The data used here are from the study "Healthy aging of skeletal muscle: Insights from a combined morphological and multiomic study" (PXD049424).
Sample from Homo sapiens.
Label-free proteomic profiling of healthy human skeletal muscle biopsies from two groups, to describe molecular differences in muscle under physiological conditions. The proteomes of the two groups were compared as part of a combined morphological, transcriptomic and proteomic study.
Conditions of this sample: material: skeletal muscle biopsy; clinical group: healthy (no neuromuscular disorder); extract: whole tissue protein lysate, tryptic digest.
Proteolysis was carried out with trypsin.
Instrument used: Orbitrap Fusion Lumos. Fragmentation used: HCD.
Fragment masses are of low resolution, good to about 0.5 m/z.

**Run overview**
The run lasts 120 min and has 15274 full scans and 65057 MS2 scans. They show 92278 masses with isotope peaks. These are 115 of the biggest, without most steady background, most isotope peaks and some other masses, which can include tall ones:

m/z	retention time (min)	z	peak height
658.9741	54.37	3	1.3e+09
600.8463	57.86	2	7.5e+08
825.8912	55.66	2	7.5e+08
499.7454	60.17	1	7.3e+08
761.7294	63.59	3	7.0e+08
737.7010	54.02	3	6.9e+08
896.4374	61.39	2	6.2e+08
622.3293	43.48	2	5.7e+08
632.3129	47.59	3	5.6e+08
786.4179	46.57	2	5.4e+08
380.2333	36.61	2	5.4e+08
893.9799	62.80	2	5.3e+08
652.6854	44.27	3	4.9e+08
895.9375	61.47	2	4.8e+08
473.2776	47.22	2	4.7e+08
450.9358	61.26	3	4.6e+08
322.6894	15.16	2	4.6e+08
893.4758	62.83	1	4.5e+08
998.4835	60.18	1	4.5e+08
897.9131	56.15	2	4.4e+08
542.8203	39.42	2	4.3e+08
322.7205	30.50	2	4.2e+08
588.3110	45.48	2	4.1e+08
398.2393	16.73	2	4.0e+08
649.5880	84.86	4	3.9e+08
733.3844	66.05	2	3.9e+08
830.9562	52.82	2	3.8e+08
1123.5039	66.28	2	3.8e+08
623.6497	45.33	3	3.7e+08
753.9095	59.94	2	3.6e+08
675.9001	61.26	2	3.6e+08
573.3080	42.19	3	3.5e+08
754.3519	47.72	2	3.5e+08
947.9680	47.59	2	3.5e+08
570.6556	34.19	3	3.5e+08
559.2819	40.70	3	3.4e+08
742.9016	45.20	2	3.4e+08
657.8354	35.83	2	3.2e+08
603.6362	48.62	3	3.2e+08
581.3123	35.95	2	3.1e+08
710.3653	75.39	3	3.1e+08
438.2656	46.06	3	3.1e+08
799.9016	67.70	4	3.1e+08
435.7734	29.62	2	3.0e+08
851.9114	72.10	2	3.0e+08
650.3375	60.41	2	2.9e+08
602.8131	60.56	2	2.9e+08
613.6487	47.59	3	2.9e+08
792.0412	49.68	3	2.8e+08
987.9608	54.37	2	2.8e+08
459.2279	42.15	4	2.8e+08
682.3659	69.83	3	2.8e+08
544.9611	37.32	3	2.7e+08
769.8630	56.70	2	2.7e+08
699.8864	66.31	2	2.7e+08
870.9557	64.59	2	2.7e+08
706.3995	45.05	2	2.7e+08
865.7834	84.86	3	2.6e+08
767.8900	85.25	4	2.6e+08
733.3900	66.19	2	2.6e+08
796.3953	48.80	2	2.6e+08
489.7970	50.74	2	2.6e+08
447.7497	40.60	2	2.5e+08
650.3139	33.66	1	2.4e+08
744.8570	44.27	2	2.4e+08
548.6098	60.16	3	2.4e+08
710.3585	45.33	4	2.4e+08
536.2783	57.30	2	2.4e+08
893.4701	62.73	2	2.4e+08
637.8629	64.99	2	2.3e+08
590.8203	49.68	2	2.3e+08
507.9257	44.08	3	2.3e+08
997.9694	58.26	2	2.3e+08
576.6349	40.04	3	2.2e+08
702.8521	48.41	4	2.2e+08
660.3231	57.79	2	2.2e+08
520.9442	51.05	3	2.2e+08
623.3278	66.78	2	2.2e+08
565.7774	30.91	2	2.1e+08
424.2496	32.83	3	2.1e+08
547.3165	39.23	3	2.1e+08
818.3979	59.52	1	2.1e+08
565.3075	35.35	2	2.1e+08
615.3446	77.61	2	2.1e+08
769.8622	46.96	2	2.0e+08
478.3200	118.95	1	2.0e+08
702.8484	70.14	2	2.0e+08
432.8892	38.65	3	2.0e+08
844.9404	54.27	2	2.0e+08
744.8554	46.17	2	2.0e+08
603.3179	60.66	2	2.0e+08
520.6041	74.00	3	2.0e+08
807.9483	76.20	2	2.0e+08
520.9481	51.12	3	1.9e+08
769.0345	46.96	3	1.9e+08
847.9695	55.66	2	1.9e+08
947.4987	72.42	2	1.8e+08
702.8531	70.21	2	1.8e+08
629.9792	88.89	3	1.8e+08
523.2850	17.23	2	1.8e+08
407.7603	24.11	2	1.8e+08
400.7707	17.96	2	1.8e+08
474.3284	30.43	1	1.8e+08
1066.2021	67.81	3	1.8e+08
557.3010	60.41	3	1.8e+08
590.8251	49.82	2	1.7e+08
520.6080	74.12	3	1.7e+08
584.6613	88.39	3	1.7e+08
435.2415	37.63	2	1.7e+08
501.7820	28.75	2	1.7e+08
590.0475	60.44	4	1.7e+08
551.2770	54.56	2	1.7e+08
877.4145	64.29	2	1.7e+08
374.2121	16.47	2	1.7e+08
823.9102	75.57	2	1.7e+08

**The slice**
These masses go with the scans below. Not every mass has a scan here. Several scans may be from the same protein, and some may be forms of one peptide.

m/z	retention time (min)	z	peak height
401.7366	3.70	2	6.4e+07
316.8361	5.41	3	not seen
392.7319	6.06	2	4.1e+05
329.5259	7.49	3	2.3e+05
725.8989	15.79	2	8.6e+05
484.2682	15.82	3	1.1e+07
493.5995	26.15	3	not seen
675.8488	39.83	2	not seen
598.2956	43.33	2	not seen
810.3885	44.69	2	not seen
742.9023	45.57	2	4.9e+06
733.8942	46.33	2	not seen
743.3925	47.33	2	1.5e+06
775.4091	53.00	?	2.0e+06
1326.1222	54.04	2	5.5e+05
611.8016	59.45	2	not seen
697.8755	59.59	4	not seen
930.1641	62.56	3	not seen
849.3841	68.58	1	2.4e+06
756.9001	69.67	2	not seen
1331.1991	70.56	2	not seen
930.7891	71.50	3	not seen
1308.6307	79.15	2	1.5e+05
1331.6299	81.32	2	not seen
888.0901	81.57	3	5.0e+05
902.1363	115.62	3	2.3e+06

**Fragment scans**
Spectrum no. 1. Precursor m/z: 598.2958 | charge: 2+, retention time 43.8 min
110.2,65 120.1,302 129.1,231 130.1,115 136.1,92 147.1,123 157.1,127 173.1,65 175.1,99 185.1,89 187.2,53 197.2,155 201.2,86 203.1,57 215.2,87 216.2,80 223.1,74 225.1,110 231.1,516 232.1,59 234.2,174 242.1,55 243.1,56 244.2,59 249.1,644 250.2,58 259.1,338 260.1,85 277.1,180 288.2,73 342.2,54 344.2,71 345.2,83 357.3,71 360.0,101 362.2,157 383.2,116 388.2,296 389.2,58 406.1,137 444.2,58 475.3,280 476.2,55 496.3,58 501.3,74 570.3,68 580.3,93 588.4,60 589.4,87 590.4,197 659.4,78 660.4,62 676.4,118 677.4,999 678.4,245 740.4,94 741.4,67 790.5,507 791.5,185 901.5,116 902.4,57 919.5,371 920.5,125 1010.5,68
Sequence: EFEISN(+0.98)LQSK (95%)
Protein: Myosin-2 (MYH2, Q9UKX2)
Ion assignments: 120.1 F immonium, 129.1 y1-H2O, 147.1 y1, 234.2 y2, 249.1 a2, 259.1 b2-H2O, 277.1 b2, 344.2 y3-H2O, 345.2 y3-NH3, 362.2 y3, 388.2 b3-H2O, 389.2 b3-H2O iso1, 406.1 b3, 475.3 y4, 476.2 y4 iso1, 501.3 b4-H2O, 589.4 precursor-H2O++, 590.4 y5, 659.4 y6-H2O, 677.4 y6, 678.4 y6 iso1, 790.5 y7, 791.5 y7 iso1, 901.5 y8-H2O, 919.5 y8, 920.5 y8 iso1

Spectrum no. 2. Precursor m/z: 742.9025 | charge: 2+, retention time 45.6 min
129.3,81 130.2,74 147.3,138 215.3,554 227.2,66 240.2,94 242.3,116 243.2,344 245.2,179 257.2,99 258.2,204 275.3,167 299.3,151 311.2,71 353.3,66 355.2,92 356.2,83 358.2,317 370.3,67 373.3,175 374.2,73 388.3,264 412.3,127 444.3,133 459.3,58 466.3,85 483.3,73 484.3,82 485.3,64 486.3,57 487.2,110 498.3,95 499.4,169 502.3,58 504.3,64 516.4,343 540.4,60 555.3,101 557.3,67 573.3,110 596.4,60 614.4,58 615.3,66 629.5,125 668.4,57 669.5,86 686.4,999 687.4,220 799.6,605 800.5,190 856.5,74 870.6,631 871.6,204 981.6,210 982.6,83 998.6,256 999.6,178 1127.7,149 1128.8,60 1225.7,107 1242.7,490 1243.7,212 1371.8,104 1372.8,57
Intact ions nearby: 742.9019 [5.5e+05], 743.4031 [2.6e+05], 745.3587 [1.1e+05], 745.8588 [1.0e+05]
Sequence: IEDEQALGIQLQK (99%)
Protein: Myosin-2 (MYH2, Q9UKX2)
Ion assignments: 129.3 y1-H2O, 147.3 y1, 215.3 a2, 243.2 b2, 257.2 y2-H2O, 258.2 y2-NH3, 275.3 y2, 358.2 b3, 370.3 y3-H2O, 388.3 y3, 459.3 a4, 487.2 b4, 498.3 y4-H2O, 499.4 y4-NH3, 516.4 y4, 615.3 b5, 629.5 y5, 668.4 b6-H2O, 669.5 y6-NH3, 686.4 y6 or b6, 799.6 y7, 800.5 y7 iso1, 856.5 b8, 870.6 y8, 871.6 y8 iso1, 981.6 y9-NH3, 982.6 y9-NH3 iso1, 998.6 y9, 999.6 y9 iso1, 1127.7 y10, 1128.8 y10 iso1, 1225.7 y11-NH3, 1242.7 y11, 1243.7 y11 iso1, 1371.8 y12, 1372.8 y12 iso1

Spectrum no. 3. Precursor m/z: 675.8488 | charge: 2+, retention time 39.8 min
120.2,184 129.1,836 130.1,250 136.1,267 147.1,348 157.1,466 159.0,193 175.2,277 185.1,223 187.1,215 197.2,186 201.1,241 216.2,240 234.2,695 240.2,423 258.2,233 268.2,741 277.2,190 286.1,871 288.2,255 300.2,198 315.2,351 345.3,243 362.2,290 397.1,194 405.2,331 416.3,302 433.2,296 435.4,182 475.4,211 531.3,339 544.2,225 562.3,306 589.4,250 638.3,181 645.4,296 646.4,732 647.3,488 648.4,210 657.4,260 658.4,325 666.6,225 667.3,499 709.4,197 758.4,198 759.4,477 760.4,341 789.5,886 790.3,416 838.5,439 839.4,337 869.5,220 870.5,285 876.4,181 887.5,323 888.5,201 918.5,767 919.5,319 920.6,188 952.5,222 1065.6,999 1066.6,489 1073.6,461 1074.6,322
Against scan 1, this peptide measures about 155.11 Da heavier. Shared peaks include scan 1's y1, y2, y3 and y4.
Sequence: (+27.99)-KEFEISNLQSK (80%); K(+27.99)EFEISNLQSK (5%)
Protein: Myosin-2 (MYH2, Q9UKX2)
Ion assignments (top candidate): 120.2 F immonium, 129.1 a1, 147.1 y1, 157.1 b1, 216.2 y2-H2O, 234.2 y2, 258.2 a2, 268.2 b2-H2O, 286.1 b2, 345.3 y3-NH3, 362.2 y3, 405.2 a3, 433.2 b3, 475.4 y4, 544.2 b4-H2O, 562.3 b4, 589.4 y5, 789.5 y7, 790.3 y7 iso1, 876.4 b7, 918.5 y8, 919.5 y8 iso1, 1065.6 y9, 1066.6 y9 iso1

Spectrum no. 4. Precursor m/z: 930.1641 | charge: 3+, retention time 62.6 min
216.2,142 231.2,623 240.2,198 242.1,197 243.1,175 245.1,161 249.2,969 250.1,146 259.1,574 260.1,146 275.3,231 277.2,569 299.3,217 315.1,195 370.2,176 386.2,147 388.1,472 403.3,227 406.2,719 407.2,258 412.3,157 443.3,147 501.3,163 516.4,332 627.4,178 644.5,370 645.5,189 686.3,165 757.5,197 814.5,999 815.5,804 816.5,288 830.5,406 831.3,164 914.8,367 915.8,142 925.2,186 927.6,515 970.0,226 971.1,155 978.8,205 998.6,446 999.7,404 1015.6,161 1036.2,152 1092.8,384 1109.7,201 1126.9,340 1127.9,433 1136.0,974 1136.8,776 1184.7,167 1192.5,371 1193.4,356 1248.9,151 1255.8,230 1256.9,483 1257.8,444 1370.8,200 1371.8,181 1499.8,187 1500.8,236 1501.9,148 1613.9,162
Sequence: EFEISNLQSKIEDEQALGIQLQKK (99%)
Protein: Myosin-2 (MYH2, Q9UKX2)
Ion assignments: 249.2 a2, 259.1 b2-H2O, 275.3 y2, 277.2 b2, 386.2 y3-NH3, 388.1 b3-H2O, 403.3 y3, 406.2 b3, 407.2 b3 iso1, 501.3 b4-H2O, 516.4 y4, 627.4 y5-NH3, 644.5 y5, 686.3 y12++, 757.5 y6, 814.5 y7, 914.8 y16++, 927.6 y8, 970.0 y17-NH3++ or y17-H2O++, 978.8 y17++, 998.6 y9, 1109.7 y10-NH3, 1136.0 y20++, 1184.7 b21-H2O++, 1192.5 y21++, 1248.9 b22-H2O++, 1255.8 y11, 1256.9 y22++, 1370.8 y12, 1371.8 y12 iso1, 1499.8 y13

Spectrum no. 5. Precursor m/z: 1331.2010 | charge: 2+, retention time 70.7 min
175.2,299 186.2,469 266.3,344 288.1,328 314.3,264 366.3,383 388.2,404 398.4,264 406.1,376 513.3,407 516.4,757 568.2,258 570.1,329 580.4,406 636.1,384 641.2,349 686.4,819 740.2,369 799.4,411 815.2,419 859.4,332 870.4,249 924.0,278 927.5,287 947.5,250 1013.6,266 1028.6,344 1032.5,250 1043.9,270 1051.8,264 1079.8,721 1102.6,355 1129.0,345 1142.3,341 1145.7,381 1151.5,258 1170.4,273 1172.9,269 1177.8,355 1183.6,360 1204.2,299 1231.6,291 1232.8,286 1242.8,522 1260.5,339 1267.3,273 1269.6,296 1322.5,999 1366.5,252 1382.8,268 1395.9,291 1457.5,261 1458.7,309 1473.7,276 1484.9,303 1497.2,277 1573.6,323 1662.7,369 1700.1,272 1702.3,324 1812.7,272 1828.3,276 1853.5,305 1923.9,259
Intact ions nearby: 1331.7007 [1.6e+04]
Sequence: EFEISNLQSKIEDEQALGIQLQK with an M+1 precursor (85%); EFEISNLQ(+0.98)SKIEDEQALGIQLQK (10%); EFEISN(+0.98)LQSKIEDEQALGIQLQK (5%)
Protein: Myosin-2 (MYH2, Q9UKX2)
Ion assignments (top candidate): 388.2 y3, 406.1 b3, 516.4 y4, 686.4 y6, 799.4 y7, 815.2 b7-H2O, 870.4 y8, 1028.6 y18++, 1242.8 y11, 1322.5 precursor-NH3++, 1484.9 y13, 1662.7 b14, 1700.1 y15, 1923.9 y17-NH3

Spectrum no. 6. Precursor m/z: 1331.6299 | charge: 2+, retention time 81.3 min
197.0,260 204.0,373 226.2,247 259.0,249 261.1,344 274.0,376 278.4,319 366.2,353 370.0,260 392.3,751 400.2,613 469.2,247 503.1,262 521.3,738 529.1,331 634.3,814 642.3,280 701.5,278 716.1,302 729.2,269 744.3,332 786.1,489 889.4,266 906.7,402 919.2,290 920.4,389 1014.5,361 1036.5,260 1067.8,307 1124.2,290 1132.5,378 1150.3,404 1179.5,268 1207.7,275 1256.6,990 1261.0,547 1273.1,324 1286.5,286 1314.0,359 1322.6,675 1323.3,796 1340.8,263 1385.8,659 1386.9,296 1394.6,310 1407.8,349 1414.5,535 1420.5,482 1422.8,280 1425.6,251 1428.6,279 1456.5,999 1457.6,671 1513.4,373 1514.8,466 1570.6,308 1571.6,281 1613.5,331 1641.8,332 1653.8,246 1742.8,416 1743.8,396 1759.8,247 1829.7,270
Sequence: (+27.99)-ELEEISERLEEAGGATSAQIEMNK (80%)
Protein: Myosin-2 (MYH2, Q9UKX2) (or a close relative), if the peptide is right
Ion assignments: 261.1 y2, 392.3 y3, 400.2 b3, 503.1 y4-H2O, 521.3 y4, 529.1 b4, 634.3 y5, 642.3 b5, 701.5 a6, 729.2 b6, 786.1 b14++, 920.4 y8, 1014.5 b8, 1067.8 y20++, 1132.5 y21++ or y11-NH3, 1256.6 b10, 1322.6 precursor-H2O++, 1385.8 b11, 1386.9 b11 iso1, 1428.6 a12, 1456.5 b12, 1457.6 b12 iso1, 1570.6 b14, 1571.6 b14 iso1, 1641.8 b15, 1742.8 b16, 1743.8 b16 iso1, 1829.7 b17

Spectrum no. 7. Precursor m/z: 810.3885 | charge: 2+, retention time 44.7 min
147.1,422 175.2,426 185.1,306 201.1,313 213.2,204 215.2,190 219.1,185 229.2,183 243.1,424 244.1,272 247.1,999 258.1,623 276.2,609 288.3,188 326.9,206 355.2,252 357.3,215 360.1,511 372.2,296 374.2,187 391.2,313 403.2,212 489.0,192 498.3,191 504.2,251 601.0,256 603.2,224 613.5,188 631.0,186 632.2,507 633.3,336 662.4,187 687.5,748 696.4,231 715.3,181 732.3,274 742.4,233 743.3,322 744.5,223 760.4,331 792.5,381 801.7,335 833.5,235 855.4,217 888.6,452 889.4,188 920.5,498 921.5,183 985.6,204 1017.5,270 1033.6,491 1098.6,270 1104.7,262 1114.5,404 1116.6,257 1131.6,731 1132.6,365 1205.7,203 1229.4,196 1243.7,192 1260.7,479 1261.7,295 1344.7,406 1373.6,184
Sequence: MDIENEKQQLDEK (90%)
Protein: Myosin-2 (MYH2, Q9UKX2)
Ion assignments: 147.1 y1, 219.1 a2, 229.2 b2-H2O, 247.1 b2, 276.2 y2, 360.1 b3, 374.2 y3-NH3, 391.2 y3, 489.0 b4, 504.2 y4, 603.2 b5, 631.0 y10++, 632.2 y5, 687.5 y11++, 715.3 b6-NH3, 732.3 b6, 742.4 y6-H2O, 760.4 y6, 801.7 precursor-H2O++, 888.6 y7, 889.4 y7 iso1, 1017.5 y8, 1098.6 b9-H2O, 1116.6 b9, 1131.6 y9, 1132.6 y9 iso1, 1229.4 b10, 1243.7 y10-NH3, 1260.7 y10, 1261.7 y10 iso1, 1344.7 b11, 1373.6 y11

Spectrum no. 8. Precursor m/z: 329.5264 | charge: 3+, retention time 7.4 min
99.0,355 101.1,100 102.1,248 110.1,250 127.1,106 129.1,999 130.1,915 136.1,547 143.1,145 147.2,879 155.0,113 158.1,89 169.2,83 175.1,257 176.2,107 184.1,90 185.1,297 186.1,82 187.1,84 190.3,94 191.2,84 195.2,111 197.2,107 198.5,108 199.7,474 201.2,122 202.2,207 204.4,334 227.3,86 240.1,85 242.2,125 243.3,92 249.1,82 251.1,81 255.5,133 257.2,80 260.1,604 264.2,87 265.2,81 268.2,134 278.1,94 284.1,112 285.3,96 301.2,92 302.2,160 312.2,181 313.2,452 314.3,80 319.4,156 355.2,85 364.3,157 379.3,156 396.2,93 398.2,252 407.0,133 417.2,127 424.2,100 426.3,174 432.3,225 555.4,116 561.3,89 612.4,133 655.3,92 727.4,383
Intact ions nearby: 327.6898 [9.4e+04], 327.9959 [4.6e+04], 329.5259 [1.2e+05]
Sequence: (+27.99)-RKLEGDLK (25%); RK(+27.99)LEGDLK (5%)
Protein: Myosin-2 (MYH2, Q9UKX2) (or a close relative), if the peptide is right
Ion assignments (top candidate): 129.1 y1-H2O, 147.2 y1, 185.1 b1, 242.2 y2-H2O, 260.1 y2, 278.1 b4++, 313.2 b2, 364.3 b6++, 426.3 b3, 432.3 y4, 555.4 b4, 561.3 y5, 612.4 b5, 727.4 b6

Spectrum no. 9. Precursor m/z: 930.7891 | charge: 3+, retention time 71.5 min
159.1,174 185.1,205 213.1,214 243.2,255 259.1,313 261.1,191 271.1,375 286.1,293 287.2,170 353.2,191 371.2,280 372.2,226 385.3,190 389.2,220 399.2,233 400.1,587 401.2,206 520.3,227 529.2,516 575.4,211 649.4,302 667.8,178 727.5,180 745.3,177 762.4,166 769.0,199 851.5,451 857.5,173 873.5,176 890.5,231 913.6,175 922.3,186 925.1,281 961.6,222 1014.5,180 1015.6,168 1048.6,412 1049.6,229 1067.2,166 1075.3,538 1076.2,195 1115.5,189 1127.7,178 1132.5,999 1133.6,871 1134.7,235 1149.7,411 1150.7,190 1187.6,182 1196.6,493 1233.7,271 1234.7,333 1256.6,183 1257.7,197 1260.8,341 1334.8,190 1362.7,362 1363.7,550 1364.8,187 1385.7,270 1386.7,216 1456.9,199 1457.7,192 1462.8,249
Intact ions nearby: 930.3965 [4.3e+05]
Sequence: (+27.99)-ELEEISERLEEAGGATSAQIEMNKK (90%)
Protein: Myosin-2 (MYH2, Q9UKX2) (or a close relative)
Ion assignments: 243.2 a2, 271.1 b2, 371.2 y3-H2O, 389.2 y3, 400.1 b3, 401.2 b3 iso1, 520.3 y4, 529.2 b4, 575.4 y10++, 649.4 y5, 667.8 y13++, 762.4 y6, 873.5 y7-NH3, 890.5 y7, 925.1 precursor-H2O+++, 961.6 y8, 1014.5 b8, 1048.6 y9, 1049.6 y9 iso1, 1075.3 y20++, 1149.7 y10, 1150.7 y10 iso1, 1256.6 b10, 1260.8 y23++, 1334.8 y13, 1385.7 b11, 1386.7 b11 iso1

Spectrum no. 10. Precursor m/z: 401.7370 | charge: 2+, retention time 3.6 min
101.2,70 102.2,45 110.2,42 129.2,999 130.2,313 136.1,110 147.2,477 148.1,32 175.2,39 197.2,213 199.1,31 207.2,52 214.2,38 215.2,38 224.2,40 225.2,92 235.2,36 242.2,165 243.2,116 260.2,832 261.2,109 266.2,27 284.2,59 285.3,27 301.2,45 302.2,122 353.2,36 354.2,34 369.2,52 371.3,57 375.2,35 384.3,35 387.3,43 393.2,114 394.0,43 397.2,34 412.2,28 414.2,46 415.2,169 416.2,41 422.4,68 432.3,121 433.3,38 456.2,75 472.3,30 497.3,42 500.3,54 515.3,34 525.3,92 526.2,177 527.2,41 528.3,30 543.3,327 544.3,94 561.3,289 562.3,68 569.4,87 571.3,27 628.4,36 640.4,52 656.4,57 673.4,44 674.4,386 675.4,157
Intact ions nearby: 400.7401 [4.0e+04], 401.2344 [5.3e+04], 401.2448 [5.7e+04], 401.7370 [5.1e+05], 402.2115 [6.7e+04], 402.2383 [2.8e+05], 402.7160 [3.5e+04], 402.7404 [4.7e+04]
Sequence: KLEGDLK (35%); KLEGDIK (30%); KIEGDLK (30%)
Protein: Myosin-2 (MYH2, Q9UKX2) (or a close relative)
Ion assignments (top candidate): 101.2 a1, 129.2 y1-H2O, 147.2 y1, 214.2 a2, 224.2 b2-H2O, 225.2 b2-NH3, 242.2 b2, 260.2 y2, 353.2 b3-H2O, 371.3 b3, 375.2 y3, 414.2 y4-H2O, 415.2 y4-NH3, 416.2 y4-NH3 iso1, 432.3 y4, 433.3 y4 iso1, 515.3 a5, 525.3 b5-H2O, 526.2 b5-NH3, 527.2 b5-NH3 iso1, 543.3 b5, 561.3 y5, 562.3 y5 iso1, 628.4 a6, 674.4 y6, 675.4 y6 iso1

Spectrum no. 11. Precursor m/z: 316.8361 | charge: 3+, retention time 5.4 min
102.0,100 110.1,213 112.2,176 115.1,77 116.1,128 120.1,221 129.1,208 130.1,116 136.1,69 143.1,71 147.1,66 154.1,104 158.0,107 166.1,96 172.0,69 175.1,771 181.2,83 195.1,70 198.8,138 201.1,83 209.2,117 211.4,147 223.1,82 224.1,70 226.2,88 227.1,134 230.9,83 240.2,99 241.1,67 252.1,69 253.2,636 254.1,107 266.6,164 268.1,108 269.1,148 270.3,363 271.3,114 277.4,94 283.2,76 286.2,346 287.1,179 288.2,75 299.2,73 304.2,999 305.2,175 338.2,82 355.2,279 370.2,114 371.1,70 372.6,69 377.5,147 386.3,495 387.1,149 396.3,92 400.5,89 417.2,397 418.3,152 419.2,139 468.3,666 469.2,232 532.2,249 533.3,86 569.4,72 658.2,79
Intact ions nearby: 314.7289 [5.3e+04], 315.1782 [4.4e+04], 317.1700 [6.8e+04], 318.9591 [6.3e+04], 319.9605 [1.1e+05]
Sequence: LRM(+15.99)DLER (50%); IRM(+15.99)DLER (50%)
Protein: Myosin-2 (MYH2, Q9UKX2) (or a close relative)
Ion assignments (top candidate): 175.1 y1, 209.2 b3++ or y3++, 252.1 b2-H2O, 253.2 b2-NH3, 266.6 y4++ or b4++, 270.3 b2, 286.2 y2-H2O, 304.2 y2, 417.2 y3 or b3, 532.2 b4 or y4

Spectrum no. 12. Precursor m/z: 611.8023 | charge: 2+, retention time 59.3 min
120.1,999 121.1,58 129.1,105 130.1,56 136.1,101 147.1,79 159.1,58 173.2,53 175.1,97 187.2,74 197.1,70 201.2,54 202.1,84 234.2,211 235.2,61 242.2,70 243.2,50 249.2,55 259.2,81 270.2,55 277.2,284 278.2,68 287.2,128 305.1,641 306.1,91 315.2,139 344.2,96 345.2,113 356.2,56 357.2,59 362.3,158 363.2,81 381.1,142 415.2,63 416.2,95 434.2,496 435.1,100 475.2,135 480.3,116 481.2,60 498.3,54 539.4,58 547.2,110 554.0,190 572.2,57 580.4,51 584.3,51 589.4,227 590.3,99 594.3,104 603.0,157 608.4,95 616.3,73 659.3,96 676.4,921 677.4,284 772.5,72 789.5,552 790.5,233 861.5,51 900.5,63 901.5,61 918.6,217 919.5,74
Compared with scan 1, the neutral mass is about 27.01 Da heavier. The peaks in common include scan 1's y1, y2, y3 and y4.
Sequence: (+27.99)-EFEISNLQSK (85%)
Protein: Myosin-2 (MYH2, Q9UKX2)
Ion assignments: 120.1 F immonium, 129.1 y1-H2O, 147.1 y1, 234.2 y2, 277.2 a2, 287.2 b2-H2O, 305.1 b2, 344.2 y3-H2O, 345.2 y3-NH3, 362.3 y3, 416.2 b3-H2O, 434.2 b3, 435.1 b3 iso1, 475.2 y4, 547.2 b4, 589.4 y5, 590.3 y5 iso1, 603.0 precursor-H2O++, 616.3 b5-H2O, 659.3 y6-NH3, 676.4 y6, 677.4 y6 iso1, 772.5 y7-NH3, 789.5 y7, 790.5 y7 iso1, 861.5 b7, 900.5 y8-H2O, 918.6 y8, 919.5 y8 iso1

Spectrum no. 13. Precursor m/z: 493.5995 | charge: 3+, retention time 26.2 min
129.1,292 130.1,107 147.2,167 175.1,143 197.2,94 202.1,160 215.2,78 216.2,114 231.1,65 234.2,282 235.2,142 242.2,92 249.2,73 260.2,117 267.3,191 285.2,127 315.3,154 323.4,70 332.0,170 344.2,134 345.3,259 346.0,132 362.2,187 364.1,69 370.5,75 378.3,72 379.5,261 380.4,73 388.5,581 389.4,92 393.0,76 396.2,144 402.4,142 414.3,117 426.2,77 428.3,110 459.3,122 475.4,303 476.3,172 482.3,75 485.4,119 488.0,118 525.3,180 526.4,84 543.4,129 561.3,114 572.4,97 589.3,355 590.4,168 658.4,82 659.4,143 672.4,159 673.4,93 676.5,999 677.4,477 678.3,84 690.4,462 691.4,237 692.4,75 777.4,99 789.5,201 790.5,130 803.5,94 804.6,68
Relative to scan 12, the neutral mass is about 256.19 Da heavier. Shared peaks include that scan's y1, y2, y3, y4, y5, y6 and y7. Moved by the same mass: scan 12's b2 to 561.3 (b4 here), b3 to 690.4 (b5 here), b4 to 803.5 (b6 here).
Sequence: K(+27.99)KEFEISNLQSK (55%); KK(+27.99)EFEISNLQSK (25%); (+27.99)-KKEFEISNLQSK (5%)
Protein: Myosin-2 (MYH2, Q9UKX2)
Ion assignments (top candidate): 129.1 a1 or y1-H2O, 147.2 y1, 216.2 y2-H2O, 234.2 y2, 267.3 b2-H2O, 285.2 b2, 344.2 y3-H2O, 345.3 y3-NH3, 362.2 y3, 396.2 b3-H2O, 402.4 b6++, 414.3 b3, 475.4 y4, 561.3 b4, 572.4 y5-NH3, 589.3 y5, 590.4 y5 iso1, 672.4 b5-H2O, 676.5 y6, 677.4 y6 iso1, 690.4 b5, 691.4 b5 iso1, 789.5 y7, 790.5 y7 iso1, 803.5 b6

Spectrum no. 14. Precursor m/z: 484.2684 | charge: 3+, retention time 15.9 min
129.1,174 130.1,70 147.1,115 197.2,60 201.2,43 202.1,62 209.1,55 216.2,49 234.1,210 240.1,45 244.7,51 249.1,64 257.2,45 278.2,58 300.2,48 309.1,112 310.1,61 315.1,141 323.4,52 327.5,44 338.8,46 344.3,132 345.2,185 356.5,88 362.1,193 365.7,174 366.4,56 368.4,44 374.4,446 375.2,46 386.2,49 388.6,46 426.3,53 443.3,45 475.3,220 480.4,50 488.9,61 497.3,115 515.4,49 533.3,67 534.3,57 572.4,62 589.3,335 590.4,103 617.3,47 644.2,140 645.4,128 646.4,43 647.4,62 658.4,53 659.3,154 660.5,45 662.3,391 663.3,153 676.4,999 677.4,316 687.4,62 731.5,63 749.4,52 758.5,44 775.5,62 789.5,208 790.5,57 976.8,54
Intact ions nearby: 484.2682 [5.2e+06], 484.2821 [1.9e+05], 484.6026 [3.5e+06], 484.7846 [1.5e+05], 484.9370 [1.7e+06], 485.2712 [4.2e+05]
Compared with scan 12, the neutral mass is about 228.19 Da heavier. Recurring here: scan 12's y1, y2, y3, y4, y5, y6 and y7. Moved by the same mass: that scan's b3 to 662.3 (b5 here), b4 to 775.5 (b6 here).
Sequence: KKEFEISNLQSK (99%)
Protein: Myosin-2 (MYH2, Q9UKX2)
Ion assignments: 129.1 y1-H2O or b2++, 147.1 y1, 216.2 y2-H2O, 234.1 y2, 257.2 b2, 338.8 y6++, 344.3 y3-H2O, 345.2 y3-NH3, 362.1 y3, 386.2 b3, 475.3 y4, 488.9 b8++, 515.4 b4-H2O, 589.3 y5, 590.4 y5 iso1, 658.4 y6-H2O, 662.3 b5, 663.3 b5 iso1, 676.4 y6, 677.4 y6 iso1, 775.5 b6, 789.5 y7, 790.5 y7 iso1

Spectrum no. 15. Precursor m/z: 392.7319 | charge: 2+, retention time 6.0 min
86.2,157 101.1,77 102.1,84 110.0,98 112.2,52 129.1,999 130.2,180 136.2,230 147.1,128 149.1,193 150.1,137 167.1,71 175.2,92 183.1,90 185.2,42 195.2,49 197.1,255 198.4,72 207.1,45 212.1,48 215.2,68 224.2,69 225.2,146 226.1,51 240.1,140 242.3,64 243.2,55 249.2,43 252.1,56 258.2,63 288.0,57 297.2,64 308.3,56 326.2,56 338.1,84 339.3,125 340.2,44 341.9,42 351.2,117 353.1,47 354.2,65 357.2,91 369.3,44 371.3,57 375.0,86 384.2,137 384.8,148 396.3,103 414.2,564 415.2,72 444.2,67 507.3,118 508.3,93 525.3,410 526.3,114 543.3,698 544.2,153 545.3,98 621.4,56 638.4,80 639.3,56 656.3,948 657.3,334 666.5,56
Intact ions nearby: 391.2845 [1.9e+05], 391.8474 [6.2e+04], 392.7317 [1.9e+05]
Sequence: KLEGD(-18.01)LK (45%); KLEGD(-18.01)IK (20%); KIEGD(-18.01)LK (20%)
Protein: Myosin-2 (MYH2, Q9UKX2) (or a close relative)
Ion assignments (top candidate): 86.2 L/I immonium, 101.1 a1, 129.1 y1-H2O, 147.1 y1, 224.2 b2-H2O, 225.2 b2-NH3, 353.1 b3-H2O, 354.2 b3-NH3, 357.2 y3, 371.3 b3, 396.3 y4-H2O, 414.2 y4, 415.2 y4 iso1, 507.3 b5-H2O, 525.3 b5, 526.3 b5 iso1, 543.3 y5, 544.2 y5 iso1, 638.4 b6, 656.3 y6, 657.3 y6 iso1

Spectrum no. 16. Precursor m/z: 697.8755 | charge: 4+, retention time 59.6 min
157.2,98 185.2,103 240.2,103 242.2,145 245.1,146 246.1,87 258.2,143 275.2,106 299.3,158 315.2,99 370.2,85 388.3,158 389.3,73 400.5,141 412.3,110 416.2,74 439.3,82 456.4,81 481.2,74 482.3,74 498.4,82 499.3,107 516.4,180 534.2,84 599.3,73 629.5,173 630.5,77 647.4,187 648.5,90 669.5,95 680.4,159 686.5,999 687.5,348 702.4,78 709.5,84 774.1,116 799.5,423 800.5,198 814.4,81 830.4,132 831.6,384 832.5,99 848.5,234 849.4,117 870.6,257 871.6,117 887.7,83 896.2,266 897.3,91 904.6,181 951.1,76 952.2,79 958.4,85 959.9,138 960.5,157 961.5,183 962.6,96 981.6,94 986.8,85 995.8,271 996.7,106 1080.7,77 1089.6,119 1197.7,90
Against scan 2, this peptide measures about 1303.68 Da heavier. Shared peaks include scan 2's y2, y3, y4, y5, y7 and y8.
Sequence: KEFEISNLQSKIEDEQALGIQLQK (99%)
Protein: Myosin-2 (MYH2, Q9UKX2)
Ion assignments: 240.2 b2-H2O, 258.2 b2, 275.2 y2, 315.2 y5++ or b5-H2O++, 388.3 y3, 400.5 y7++, 481.2 b8++, 498.4 y4-H2O, 499.3 y4-NH3, 516.4 y4, 534.2 b4, 629.5 y5, 630.5 y5 iso1, 647.4 b5, 648.5 b5 iso1, 686.5 y6, 687.5 y6 iso1, 709.5 b12++, 774.1 b13++, 799.5 y7, 800.5 y7 iso1, 830.4 b7-H2O, 831.6 b14++, 848.5 b7, 849.4 b7 iso1, 870.6 y8, 871.6 y8 iso1, 896.2 b15++, 951.1 b16-H2O++, 959.9 b16++, 961.5 b8, 962.6 b8 iso1, 981.6 y9-NH3, 995.8 b17++, 1080.7 b19++, 1089.6 b9

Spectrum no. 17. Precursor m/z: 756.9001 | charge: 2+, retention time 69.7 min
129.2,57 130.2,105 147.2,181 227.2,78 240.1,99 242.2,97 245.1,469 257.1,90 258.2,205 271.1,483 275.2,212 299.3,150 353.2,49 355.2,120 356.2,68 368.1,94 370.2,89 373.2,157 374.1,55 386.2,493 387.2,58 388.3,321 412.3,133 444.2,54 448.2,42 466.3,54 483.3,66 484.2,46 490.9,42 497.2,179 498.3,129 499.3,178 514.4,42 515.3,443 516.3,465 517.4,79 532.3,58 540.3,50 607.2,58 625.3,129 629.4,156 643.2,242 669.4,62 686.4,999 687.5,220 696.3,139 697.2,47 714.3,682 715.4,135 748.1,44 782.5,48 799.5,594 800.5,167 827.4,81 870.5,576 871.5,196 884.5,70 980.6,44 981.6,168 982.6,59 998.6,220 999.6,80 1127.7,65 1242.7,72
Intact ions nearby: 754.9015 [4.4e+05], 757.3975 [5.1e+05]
Relative to scan 2, the neutral mass is about 28.00 Da heavier. Recurring here: scan 2's y3, y4, y5, y7, y8, y9, y10 and y11. Moved by the same mass: scan 2's b2 to 271.1, b3 to 386.2, b4 to 515.3, b5 to 643.2, b8 to 884.5.
Sequence: (+27.99)-IEDEQALGIQLQK (85%)
Protein: Myosin-2 (MYH2, Q9UKX2)
Ion assignments: 129.2 y1-H2O, 130.2 y1-NH3, 147.2 y1, 257.1 y2-H2O, 258.2 y2-NH3, 271.1 b2, 275.2 y2, 368.1 b3-H2O, 370.2 y3-H2O, 386.2 b3, 387.2 b3 iso1, 388.3 y3, 497.2 b4-H2O, 499.3 y4-NH3, 515.3 b4, 516.3 y4, 517.4 y4 iso1, 625.3 b5-H2O, 629.4 y5, 643.2 b5, 669.4 y6-NH3, 686.4 y6, 687.5 y6 iso1, 696.3 b6-H2O, 714.3 b6, 715.4 b6 iso1, 748.1 precursor-H2O++, 782.5 y7-NH3, 799.5 y7, 800.5 y7 iso1, 827.4 b7, 870.5 y8, 871.5 y8 iso1, 884.5 b8, 981.6 y9-NH3, 982.6 y9-NH3 iso1, 998.6 y9, 999.6 y9 iso1, 1127.7 y10, 1242.7 y11

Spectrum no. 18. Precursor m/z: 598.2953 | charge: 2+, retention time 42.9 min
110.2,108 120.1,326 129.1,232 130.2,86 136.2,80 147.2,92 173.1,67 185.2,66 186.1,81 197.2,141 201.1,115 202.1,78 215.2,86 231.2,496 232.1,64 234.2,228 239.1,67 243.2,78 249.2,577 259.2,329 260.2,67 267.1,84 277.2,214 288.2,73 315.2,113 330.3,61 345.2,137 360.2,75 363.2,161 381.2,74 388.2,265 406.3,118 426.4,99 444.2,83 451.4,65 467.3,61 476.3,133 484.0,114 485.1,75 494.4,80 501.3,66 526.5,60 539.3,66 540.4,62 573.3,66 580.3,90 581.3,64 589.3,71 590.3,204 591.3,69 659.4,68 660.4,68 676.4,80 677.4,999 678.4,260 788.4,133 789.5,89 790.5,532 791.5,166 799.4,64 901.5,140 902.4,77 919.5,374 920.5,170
The same precursor as scan 1. A modification may sit on another residue here, which would move the fragments between the two sites. The peaks in common include that scan's b2, b3, y1, y2, y5, y6, y7 and y8.
Sequence: EFEISNLQ(+0.98)SK (99%)
Protein: Myosin-2 (MYH2, Q9UKX2)
Ion assignments: 120.1 F immonium, 129.1 y1-H2O, 147.2 y1, 234.2 y2, 249.2 a2, 259.2 b2-H2O, 277.2 b2, 345.2 y3-H2O, 363.2 y3, 388.2 b3-H2O, 406.3 b3, 476.3 y4, 501.3 b4-H2O, 573.3 y5-NH3, 590.3 y5, 591.3 y5 iso1, 659.4 y6-H2O, 660.4 y6-NH3, 677.4 y6, 678.4 y6 iso1, 790.5 y7, 791.5 y7 iso1, 901.5 y8-H2O, 919.5 y8, 920.5 y8 iso1

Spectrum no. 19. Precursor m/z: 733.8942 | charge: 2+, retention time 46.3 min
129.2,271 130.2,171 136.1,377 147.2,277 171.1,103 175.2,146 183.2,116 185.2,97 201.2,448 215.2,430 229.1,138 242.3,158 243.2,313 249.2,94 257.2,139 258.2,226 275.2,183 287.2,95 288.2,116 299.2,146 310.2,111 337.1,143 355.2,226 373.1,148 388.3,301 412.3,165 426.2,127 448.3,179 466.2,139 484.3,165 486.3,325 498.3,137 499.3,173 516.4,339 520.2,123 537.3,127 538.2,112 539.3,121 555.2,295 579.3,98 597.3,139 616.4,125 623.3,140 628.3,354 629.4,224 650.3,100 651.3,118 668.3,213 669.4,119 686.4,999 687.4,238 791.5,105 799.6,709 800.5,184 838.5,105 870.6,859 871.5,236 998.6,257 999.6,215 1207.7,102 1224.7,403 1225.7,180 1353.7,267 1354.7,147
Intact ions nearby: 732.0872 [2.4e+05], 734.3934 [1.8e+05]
Relative to scan 2, the neutral mass is about 18.02 Da lighter. Recurring here: that scan's y1, y2, y3, y4, y5, y7, y8 and y9. Shifted by that mass: that scan's b5 to 597.3, b8 to 838.5, y11 to 1224.7, y12 to 1353.7.
Sequence: IED(-18.01)EQALGIQLQK (60%); IEDE(-18.01)QALGIQLQK (30%)
Protein: Myosin-2 (MYH2, Q9UKX2)
Ion assignments (top candidate): 129.2 y1-H2O, 147.2 y1, 215.2 a2, 243.2 b2, 257.2 y2-H2O, 258.2 y2-NH3, 275.2 y2, 388.3 y3, 498.3 y4-H2O, 499.3 y4-NH3, 516.4 y4, 579.3 b5-H2O, 597.3 b5, 629.4 y5, 650.3 b6-H2O, 651.3 b6-NH3, 668.3 b6, 686.4 y6, 687.4 y6 iso1, 799.6 y7, 800.5 y7 iso1, 838.5 b8, 870.6 y8, 871.5 y8 iso1, 998.6 y9, 1207.7 y11-NH3, 1224.7 y11, 1225.7 y11 iso1, 1353.7 y12, 1354.7 y12 iso1

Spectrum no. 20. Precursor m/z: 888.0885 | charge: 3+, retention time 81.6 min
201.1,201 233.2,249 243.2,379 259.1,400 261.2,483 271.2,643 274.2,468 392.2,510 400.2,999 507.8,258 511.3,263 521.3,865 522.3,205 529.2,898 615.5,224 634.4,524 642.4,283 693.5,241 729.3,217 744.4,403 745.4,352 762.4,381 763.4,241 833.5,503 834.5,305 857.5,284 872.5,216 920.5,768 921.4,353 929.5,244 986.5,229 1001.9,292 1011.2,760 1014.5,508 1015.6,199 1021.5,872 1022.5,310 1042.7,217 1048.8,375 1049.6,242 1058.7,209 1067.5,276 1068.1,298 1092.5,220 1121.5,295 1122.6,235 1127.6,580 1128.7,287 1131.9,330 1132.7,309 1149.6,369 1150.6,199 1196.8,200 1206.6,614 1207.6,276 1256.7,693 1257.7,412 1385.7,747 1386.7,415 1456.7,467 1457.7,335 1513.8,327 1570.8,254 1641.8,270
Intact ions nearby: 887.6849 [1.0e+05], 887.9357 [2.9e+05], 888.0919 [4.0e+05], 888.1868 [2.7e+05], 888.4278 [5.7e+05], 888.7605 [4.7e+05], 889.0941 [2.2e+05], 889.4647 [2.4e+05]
Compared with scan 9, this peptide measures about 128.10 Da lighter. Shared peaks include that scan's b2, b3, b4, b8, b10 and b11. Moved by the same mass: that scan's y3 to 261.2 (y2 here), y4 to 392.2 (y3 here), y5 to 521.3 (y4 here), y6 to 634.4 (y5 here), y7 to 762.4 (y6 here).
Sequence: (+27.99)-ELEEISERLEEAGGATSAQIEMNK (85%)
Protein: Myosin-2 (MYH2, Q9UKX2) (or a close relative)
Ion assignments: 243.2 a2 or y2-H2O, 261.2 y2, 271.2 b2, 392.2 y3, 400.2 b3, 507.8 b8++, 511.3 b4-H2O or y9++, 521.3 y4, 522.3 y4 iso1, 529.2 b4, 634.4 y5, 642.4 b5, 693.5 b11++, 729.3 b6, 762.4 y6, 763.4 y6 iso1, 833.5 y7, 834.5 y7 iso1, 920.5 y8, 921.4 y8 iso1, 986.5 a8, 1011.2 y19++, 1014.5 b8, 1015.6 b8 iso1, 1021.5 y9, 1022.5 y9 iso1, 1058.7 y20-H2O++, 1067.5 y20++, 1092.5 y10, 1127.6 b9, 1128.7 b9 iso1, 1131.9 y21++, 1149.6 y11, 1150.6 y11 iso1, 1196.8 y22++, 1206.6 y12, 1207.6 y12 iso1, 1256.7 b10, 1257.7 b10 iso1, 1385.7 b11, 1386.7 b11 iso1, 1456.7 b12, 1457.7 b12 iso1, 1513.8 b13, 1570.8 b14, 1641.8 b15

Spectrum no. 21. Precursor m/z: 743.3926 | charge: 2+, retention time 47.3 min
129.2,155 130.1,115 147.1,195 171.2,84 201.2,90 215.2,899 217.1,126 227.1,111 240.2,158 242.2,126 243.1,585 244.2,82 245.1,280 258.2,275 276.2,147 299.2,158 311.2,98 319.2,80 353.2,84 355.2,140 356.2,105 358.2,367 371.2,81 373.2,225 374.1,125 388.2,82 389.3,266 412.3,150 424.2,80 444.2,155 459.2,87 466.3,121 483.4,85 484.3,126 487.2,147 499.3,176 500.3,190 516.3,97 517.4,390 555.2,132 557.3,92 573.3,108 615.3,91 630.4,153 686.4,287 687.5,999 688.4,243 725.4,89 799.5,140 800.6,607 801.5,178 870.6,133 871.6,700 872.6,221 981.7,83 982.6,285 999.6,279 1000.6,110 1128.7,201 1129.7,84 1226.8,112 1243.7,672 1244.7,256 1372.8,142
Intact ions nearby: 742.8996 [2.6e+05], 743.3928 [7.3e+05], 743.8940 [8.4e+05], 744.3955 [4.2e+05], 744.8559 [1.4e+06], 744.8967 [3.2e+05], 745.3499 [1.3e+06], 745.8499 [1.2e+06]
Relative to scan 2, the neutral mass is about 0.98 Da heavier. Recurring here: that scan's b2, b3, b4, b5 and y1.
Sequence: IEDEQALGIQLQ(+0.98)K (98%)
Protein: Myosin-2 (MYH2, Q9UKX2)
Ion assignments: 129.2 y1-H2O, 147.1 y1, 215.2 a2, 243.1 b2, 258.2 y2-H2O, 276.2 y2, 358.2 b3, 371.2 y3-H2O, 389.3 y3, 459.2 a4, 487.2 b4, 499.3 y4-H2O, 500.3 y4-NH3 or y9++, 517.4 y4, 615.3 b5, 630.4 y5, 686.4 b6, 687.5 y6, 688.4 y6 iso1, 799.5 b7, 800.6 y7, 801.5 y7 iso1, 871.6 y8, 872.6 y8 iso1, 982.6 y9-NH3, 999.6 y9, 1000.6 y9 iso1, 1128.7 y10, 1129.7 y10 iso1, 1243.7 y11, 1244.7 y11 iso1, 1372.8 y12

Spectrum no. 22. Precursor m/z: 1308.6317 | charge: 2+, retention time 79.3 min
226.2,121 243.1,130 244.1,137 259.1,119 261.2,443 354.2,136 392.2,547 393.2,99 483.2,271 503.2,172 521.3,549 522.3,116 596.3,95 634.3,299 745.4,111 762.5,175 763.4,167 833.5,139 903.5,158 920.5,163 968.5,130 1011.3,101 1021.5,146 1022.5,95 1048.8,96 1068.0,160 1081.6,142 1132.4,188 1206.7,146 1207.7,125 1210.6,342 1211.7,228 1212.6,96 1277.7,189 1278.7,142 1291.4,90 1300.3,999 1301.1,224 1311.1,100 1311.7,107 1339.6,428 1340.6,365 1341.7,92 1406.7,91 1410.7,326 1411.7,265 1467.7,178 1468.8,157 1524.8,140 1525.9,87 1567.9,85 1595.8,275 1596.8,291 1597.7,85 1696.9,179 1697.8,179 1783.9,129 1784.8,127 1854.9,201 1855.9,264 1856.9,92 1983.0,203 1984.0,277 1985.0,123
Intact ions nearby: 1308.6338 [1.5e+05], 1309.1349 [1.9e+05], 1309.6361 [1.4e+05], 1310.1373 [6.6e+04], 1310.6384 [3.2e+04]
Against scan 20, this peptide measures about 45.99 Da lighter. The peaks in common include that scan's y5, y6, y7, y8, y9, y12, y19++ and y21++. Moved by the same mass: scan 20's b3 to 354.2, b4 to 483.2, b5 to 596.3, b8 to 968.5, b9 to 1081.6.
Sequence: ELE(-18.01)EISERLEEAGGATSAQIEMNK (55%); ELEE(-18.01)ISERLEEAGGATSAQIEMNK (15%); E(-18.01)LEEISERLEEAGGATSAQIEMNK (15%)
Protein: Myosin-2 (MYH2, Q9UKX2) (or a close relative), if the peptide is right
Ion assignments (top candidate): 226.2 b2-NH3, 243.1 b2, 244.1 y2-NH3, 261.2 y2, 354.2 b3, 392.2 y3, 393.2 y3 iso1, 483.2 b4, 503.2 y4-H2O, 521.3 y4, 522.3 y4 iso1, 596.3 b5, 634.3 y5, 745.4 y6-NH3, 762.5 y6, 833.5 y7, 920.5 y8, 968.5 b8, 1011.3 y19++, 1021.5 y9, 1022.5 y9 iso1, 1048.8 b20++, 1081.6 b9, 1132.4 y21++, 1206.7 y12, 1207.7 y12 iso1, 1210.6 b10, 1211.7 b10 iso1, 1277.7 y13, 1278.7 y13 iso1, 1311.7 a11, 1339.6 b11, 1340.6 b11 iso1, 1406.7 y14, 1410.7 b12, 1411.7 b12 iso1, 1467.7 b13, 1468.8 b13 iso1, 1524.8 b14, 1525.9 b14 iso1, 1595.8 b15, 1596.8 b15 iso1, 1696.9 b16, 1697.8 b16 iso1, 1783.9 b17, 1784.8 b17 iso1, 1854.9 b18, 1855.9 b18 iso1, 1983.0 b19, 1984.0 b19 iso1

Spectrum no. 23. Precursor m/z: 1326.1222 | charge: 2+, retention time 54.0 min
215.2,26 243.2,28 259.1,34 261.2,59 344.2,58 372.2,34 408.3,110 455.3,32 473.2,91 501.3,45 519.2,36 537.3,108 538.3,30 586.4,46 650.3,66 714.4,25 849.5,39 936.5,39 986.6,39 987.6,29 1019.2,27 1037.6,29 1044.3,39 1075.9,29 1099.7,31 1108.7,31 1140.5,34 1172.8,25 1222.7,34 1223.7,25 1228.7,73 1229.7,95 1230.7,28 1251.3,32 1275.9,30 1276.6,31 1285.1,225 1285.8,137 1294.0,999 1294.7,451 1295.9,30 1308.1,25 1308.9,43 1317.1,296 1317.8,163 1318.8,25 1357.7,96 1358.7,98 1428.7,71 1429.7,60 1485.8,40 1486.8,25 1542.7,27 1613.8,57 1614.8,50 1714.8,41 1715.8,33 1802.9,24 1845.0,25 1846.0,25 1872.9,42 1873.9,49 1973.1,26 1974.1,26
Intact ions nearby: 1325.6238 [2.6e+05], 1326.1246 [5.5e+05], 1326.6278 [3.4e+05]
Sequence: ELEEISERLEEAGGATSAQIEM(+15.99)NK with an M+1 precursor (35%); ELEEISERLEEAGGATSAQ(+0.98)IEM(+15.99)NK (5%)
Protein: Myosin-2 (MYH2, Q9UKX2) (or a close relative), if the peptide is right
Ion assignments (top candidate): 215.2 a2, 261.2 y2, 344.2 a3, 372.2 b3, 408.3 y3, 473.2 a4, 501.3 b4, 537.3 y4, 538.3 y4 iso1, 586.4 a5, 650.3 y5, 849.5 y7, 936.5 y8, 986.6 b8, 987.6 b8 iso1, 1019.2 y19++, 1037.6 y9, 1099.7 b9, 1108.7 y10, 1222.7 y12, 1223.7 y12 iso1, 1228.7 b10, 1276.6 y13-NH3, 1357.7 b11, 1358.7 b11 iso1, 1428.7 b12, 1429.7 b12 iso1, 1485.8 b13, 1486.8 b13 iso1, 1542.7 b14, 1613.8 b15, 1614.8 b15 iso1, 1714.8 b16, 1715.8 b16 iso1, 1802.9 y17-H2O, 1845.0 a18, 1872.9 b18, 1873.9 b18 iso1

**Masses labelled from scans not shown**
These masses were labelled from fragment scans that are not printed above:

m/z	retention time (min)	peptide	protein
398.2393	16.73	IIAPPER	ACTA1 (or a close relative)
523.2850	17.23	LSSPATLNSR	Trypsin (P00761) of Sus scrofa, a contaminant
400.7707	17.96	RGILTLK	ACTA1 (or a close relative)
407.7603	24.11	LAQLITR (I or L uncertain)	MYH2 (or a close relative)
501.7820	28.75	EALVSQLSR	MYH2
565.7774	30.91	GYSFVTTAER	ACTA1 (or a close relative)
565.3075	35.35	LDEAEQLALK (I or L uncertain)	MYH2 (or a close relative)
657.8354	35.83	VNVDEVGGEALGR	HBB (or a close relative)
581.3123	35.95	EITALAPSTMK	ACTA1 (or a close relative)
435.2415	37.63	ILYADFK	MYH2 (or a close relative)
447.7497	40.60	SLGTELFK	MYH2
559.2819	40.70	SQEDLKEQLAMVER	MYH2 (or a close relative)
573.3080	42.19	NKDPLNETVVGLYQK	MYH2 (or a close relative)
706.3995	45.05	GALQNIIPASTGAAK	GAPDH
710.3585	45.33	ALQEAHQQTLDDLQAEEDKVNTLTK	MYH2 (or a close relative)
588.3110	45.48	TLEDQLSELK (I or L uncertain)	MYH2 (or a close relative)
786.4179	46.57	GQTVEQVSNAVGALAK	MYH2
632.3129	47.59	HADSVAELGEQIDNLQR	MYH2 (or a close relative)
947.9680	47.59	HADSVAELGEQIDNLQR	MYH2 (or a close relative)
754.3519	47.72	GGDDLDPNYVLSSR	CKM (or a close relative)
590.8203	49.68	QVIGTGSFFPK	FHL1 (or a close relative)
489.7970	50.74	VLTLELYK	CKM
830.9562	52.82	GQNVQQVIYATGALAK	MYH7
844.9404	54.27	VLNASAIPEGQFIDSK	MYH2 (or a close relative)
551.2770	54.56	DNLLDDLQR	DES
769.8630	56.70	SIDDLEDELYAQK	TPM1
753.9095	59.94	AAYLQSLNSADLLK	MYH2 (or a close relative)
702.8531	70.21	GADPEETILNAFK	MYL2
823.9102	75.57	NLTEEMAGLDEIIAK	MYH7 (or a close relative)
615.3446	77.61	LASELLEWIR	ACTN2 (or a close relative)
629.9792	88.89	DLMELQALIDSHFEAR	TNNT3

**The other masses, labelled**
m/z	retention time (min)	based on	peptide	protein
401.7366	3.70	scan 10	KLEGDLK (I or L uncertain)	MYH2 (or a close relative)
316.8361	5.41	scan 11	LRM(+15.99)DLER (I or L uncertain)	MYH2 (or a close relative)
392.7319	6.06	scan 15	KLEGD(-18.01)LK (I or L uncertain)	MYH2 (or a close relative)
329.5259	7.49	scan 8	(+27.99)-RKLEGDLK (only a guess)	MYH2 (or a close relative), if the peptide is right
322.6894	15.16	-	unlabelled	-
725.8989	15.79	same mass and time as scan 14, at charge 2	KKEFEISNLQSK	MYH2
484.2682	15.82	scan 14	KKEFEISNLQSK	MYH2
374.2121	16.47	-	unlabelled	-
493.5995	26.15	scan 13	K(+27.99)KEFEISNLQSK (site uncertain)	MYH2
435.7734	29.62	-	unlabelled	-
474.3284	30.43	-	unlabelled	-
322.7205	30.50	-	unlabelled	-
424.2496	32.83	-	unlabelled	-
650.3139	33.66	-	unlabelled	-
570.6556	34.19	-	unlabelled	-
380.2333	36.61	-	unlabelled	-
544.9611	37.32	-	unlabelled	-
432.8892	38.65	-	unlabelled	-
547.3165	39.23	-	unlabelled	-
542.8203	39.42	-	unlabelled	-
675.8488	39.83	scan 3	(+27.99)-KEFEISNLQSK (site uncertain)	MYH2
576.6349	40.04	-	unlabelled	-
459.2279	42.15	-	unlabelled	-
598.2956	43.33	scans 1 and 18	EFEISNLQ(+0.98)SK	MYH2
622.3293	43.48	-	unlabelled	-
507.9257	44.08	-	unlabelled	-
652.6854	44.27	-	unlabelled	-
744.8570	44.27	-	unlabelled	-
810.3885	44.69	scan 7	MDIENEKQQLDEK	MYH2
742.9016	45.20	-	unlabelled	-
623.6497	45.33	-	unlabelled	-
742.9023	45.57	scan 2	IEDEQALGIQLQK	MYH2
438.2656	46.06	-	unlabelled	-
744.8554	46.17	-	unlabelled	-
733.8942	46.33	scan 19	IED(-18.01)EQALGIQLQK (site uncertain)	MYH2
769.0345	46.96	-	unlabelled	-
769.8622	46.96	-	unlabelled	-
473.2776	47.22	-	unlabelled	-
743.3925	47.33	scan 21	IEDEQALGIQLQ(+0.98)K	MYH2
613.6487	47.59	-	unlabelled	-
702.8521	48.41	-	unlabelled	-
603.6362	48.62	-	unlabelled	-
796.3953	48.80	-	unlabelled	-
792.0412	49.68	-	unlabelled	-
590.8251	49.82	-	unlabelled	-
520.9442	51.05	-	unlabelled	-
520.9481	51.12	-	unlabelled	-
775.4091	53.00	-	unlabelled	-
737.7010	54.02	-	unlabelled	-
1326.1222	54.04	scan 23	ELEEISERLEEAGGATSAQIEM(+15.99)NK with an M+1 precursor (only a guess)	MYH2 (or a close relative), if the peptide is right
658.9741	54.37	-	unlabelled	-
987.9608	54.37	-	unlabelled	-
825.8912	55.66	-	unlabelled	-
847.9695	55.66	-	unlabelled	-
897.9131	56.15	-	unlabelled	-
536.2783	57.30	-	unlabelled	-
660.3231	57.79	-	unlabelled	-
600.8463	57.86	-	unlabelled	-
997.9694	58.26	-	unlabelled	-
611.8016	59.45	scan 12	(+27.99)-EFEISNLQSK	MYH2
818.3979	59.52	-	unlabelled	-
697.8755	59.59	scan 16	KEFEISNLQSKIEDEQALGIQLQK	MYH2
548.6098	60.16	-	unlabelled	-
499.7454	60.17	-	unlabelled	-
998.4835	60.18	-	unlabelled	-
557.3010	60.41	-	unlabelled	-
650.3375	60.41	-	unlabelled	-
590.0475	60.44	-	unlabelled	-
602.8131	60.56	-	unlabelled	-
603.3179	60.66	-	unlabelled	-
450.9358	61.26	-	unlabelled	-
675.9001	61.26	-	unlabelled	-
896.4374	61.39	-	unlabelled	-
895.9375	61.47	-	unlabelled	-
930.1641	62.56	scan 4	EFEISNLQSKIEDEQALGIQLQKK	MYH2
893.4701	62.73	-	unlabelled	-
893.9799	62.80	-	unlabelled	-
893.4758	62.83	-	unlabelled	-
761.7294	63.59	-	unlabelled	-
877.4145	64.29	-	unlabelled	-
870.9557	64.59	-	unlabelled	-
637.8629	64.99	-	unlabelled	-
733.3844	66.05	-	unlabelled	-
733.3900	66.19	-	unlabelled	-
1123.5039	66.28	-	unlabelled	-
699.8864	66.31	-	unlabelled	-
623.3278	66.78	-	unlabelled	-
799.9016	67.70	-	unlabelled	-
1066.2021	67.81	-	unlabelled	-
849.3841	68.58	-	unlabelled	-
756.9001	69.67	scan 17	(+27.99)-IEDEQALGIQLQK	MYH2
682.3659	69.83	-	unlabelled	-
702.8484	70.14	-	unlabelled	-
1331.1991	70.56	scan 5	EFEISNLQSKIEDEQALGIQLQK with an M+1 precursor	MYH2
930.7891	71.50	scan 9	(+27.99)-ELEEISERLEEAGGATSAQIEMNKK	MYH2 (or a close relative)
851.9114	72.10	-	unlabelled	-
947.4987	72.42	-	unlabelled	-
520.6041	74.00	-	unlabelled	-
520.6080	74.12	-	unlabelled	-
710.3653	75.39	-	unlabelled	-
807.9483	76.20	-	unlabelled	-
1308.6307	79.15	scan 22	ELE(-18.01)EISERLEEAGGATSAQIEMNK (uncertain)	MYH2 (or a close relative), if the peptide is right
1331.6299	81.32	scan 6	(+27.99)-ELEEISERLEEAGGATSAQIEMNK (uncertain)	MYH2 (or a close relative), if the peptide is right
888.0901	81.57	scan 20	(+27.99)-ELEEISERLEEAGGATSAQIEMNK	MYH2 (or a close relative)
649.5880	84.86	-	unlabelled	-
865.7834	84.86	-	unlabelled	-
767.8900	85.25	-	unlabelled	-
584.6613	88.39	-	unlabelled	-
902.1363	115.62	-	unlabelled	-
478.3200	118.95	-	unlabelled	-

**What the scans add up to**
- Scans 1, 2, 3, 4, 5, 7, 9, 10, 11, 12, 13, 14, 15, 16, 17, 18, 19, 20 and 21: 12 peptides of Myosin-2 (MYH2, Q9UKX2). These scans cover residues 1050-1056, 1060-1066, 1073-1085, 1088-1113 and 1148-1172 of its 1941 residues. 4 of the peptides could also come from a close relative. Scans 6, 8, 22 and 23 may belong here too.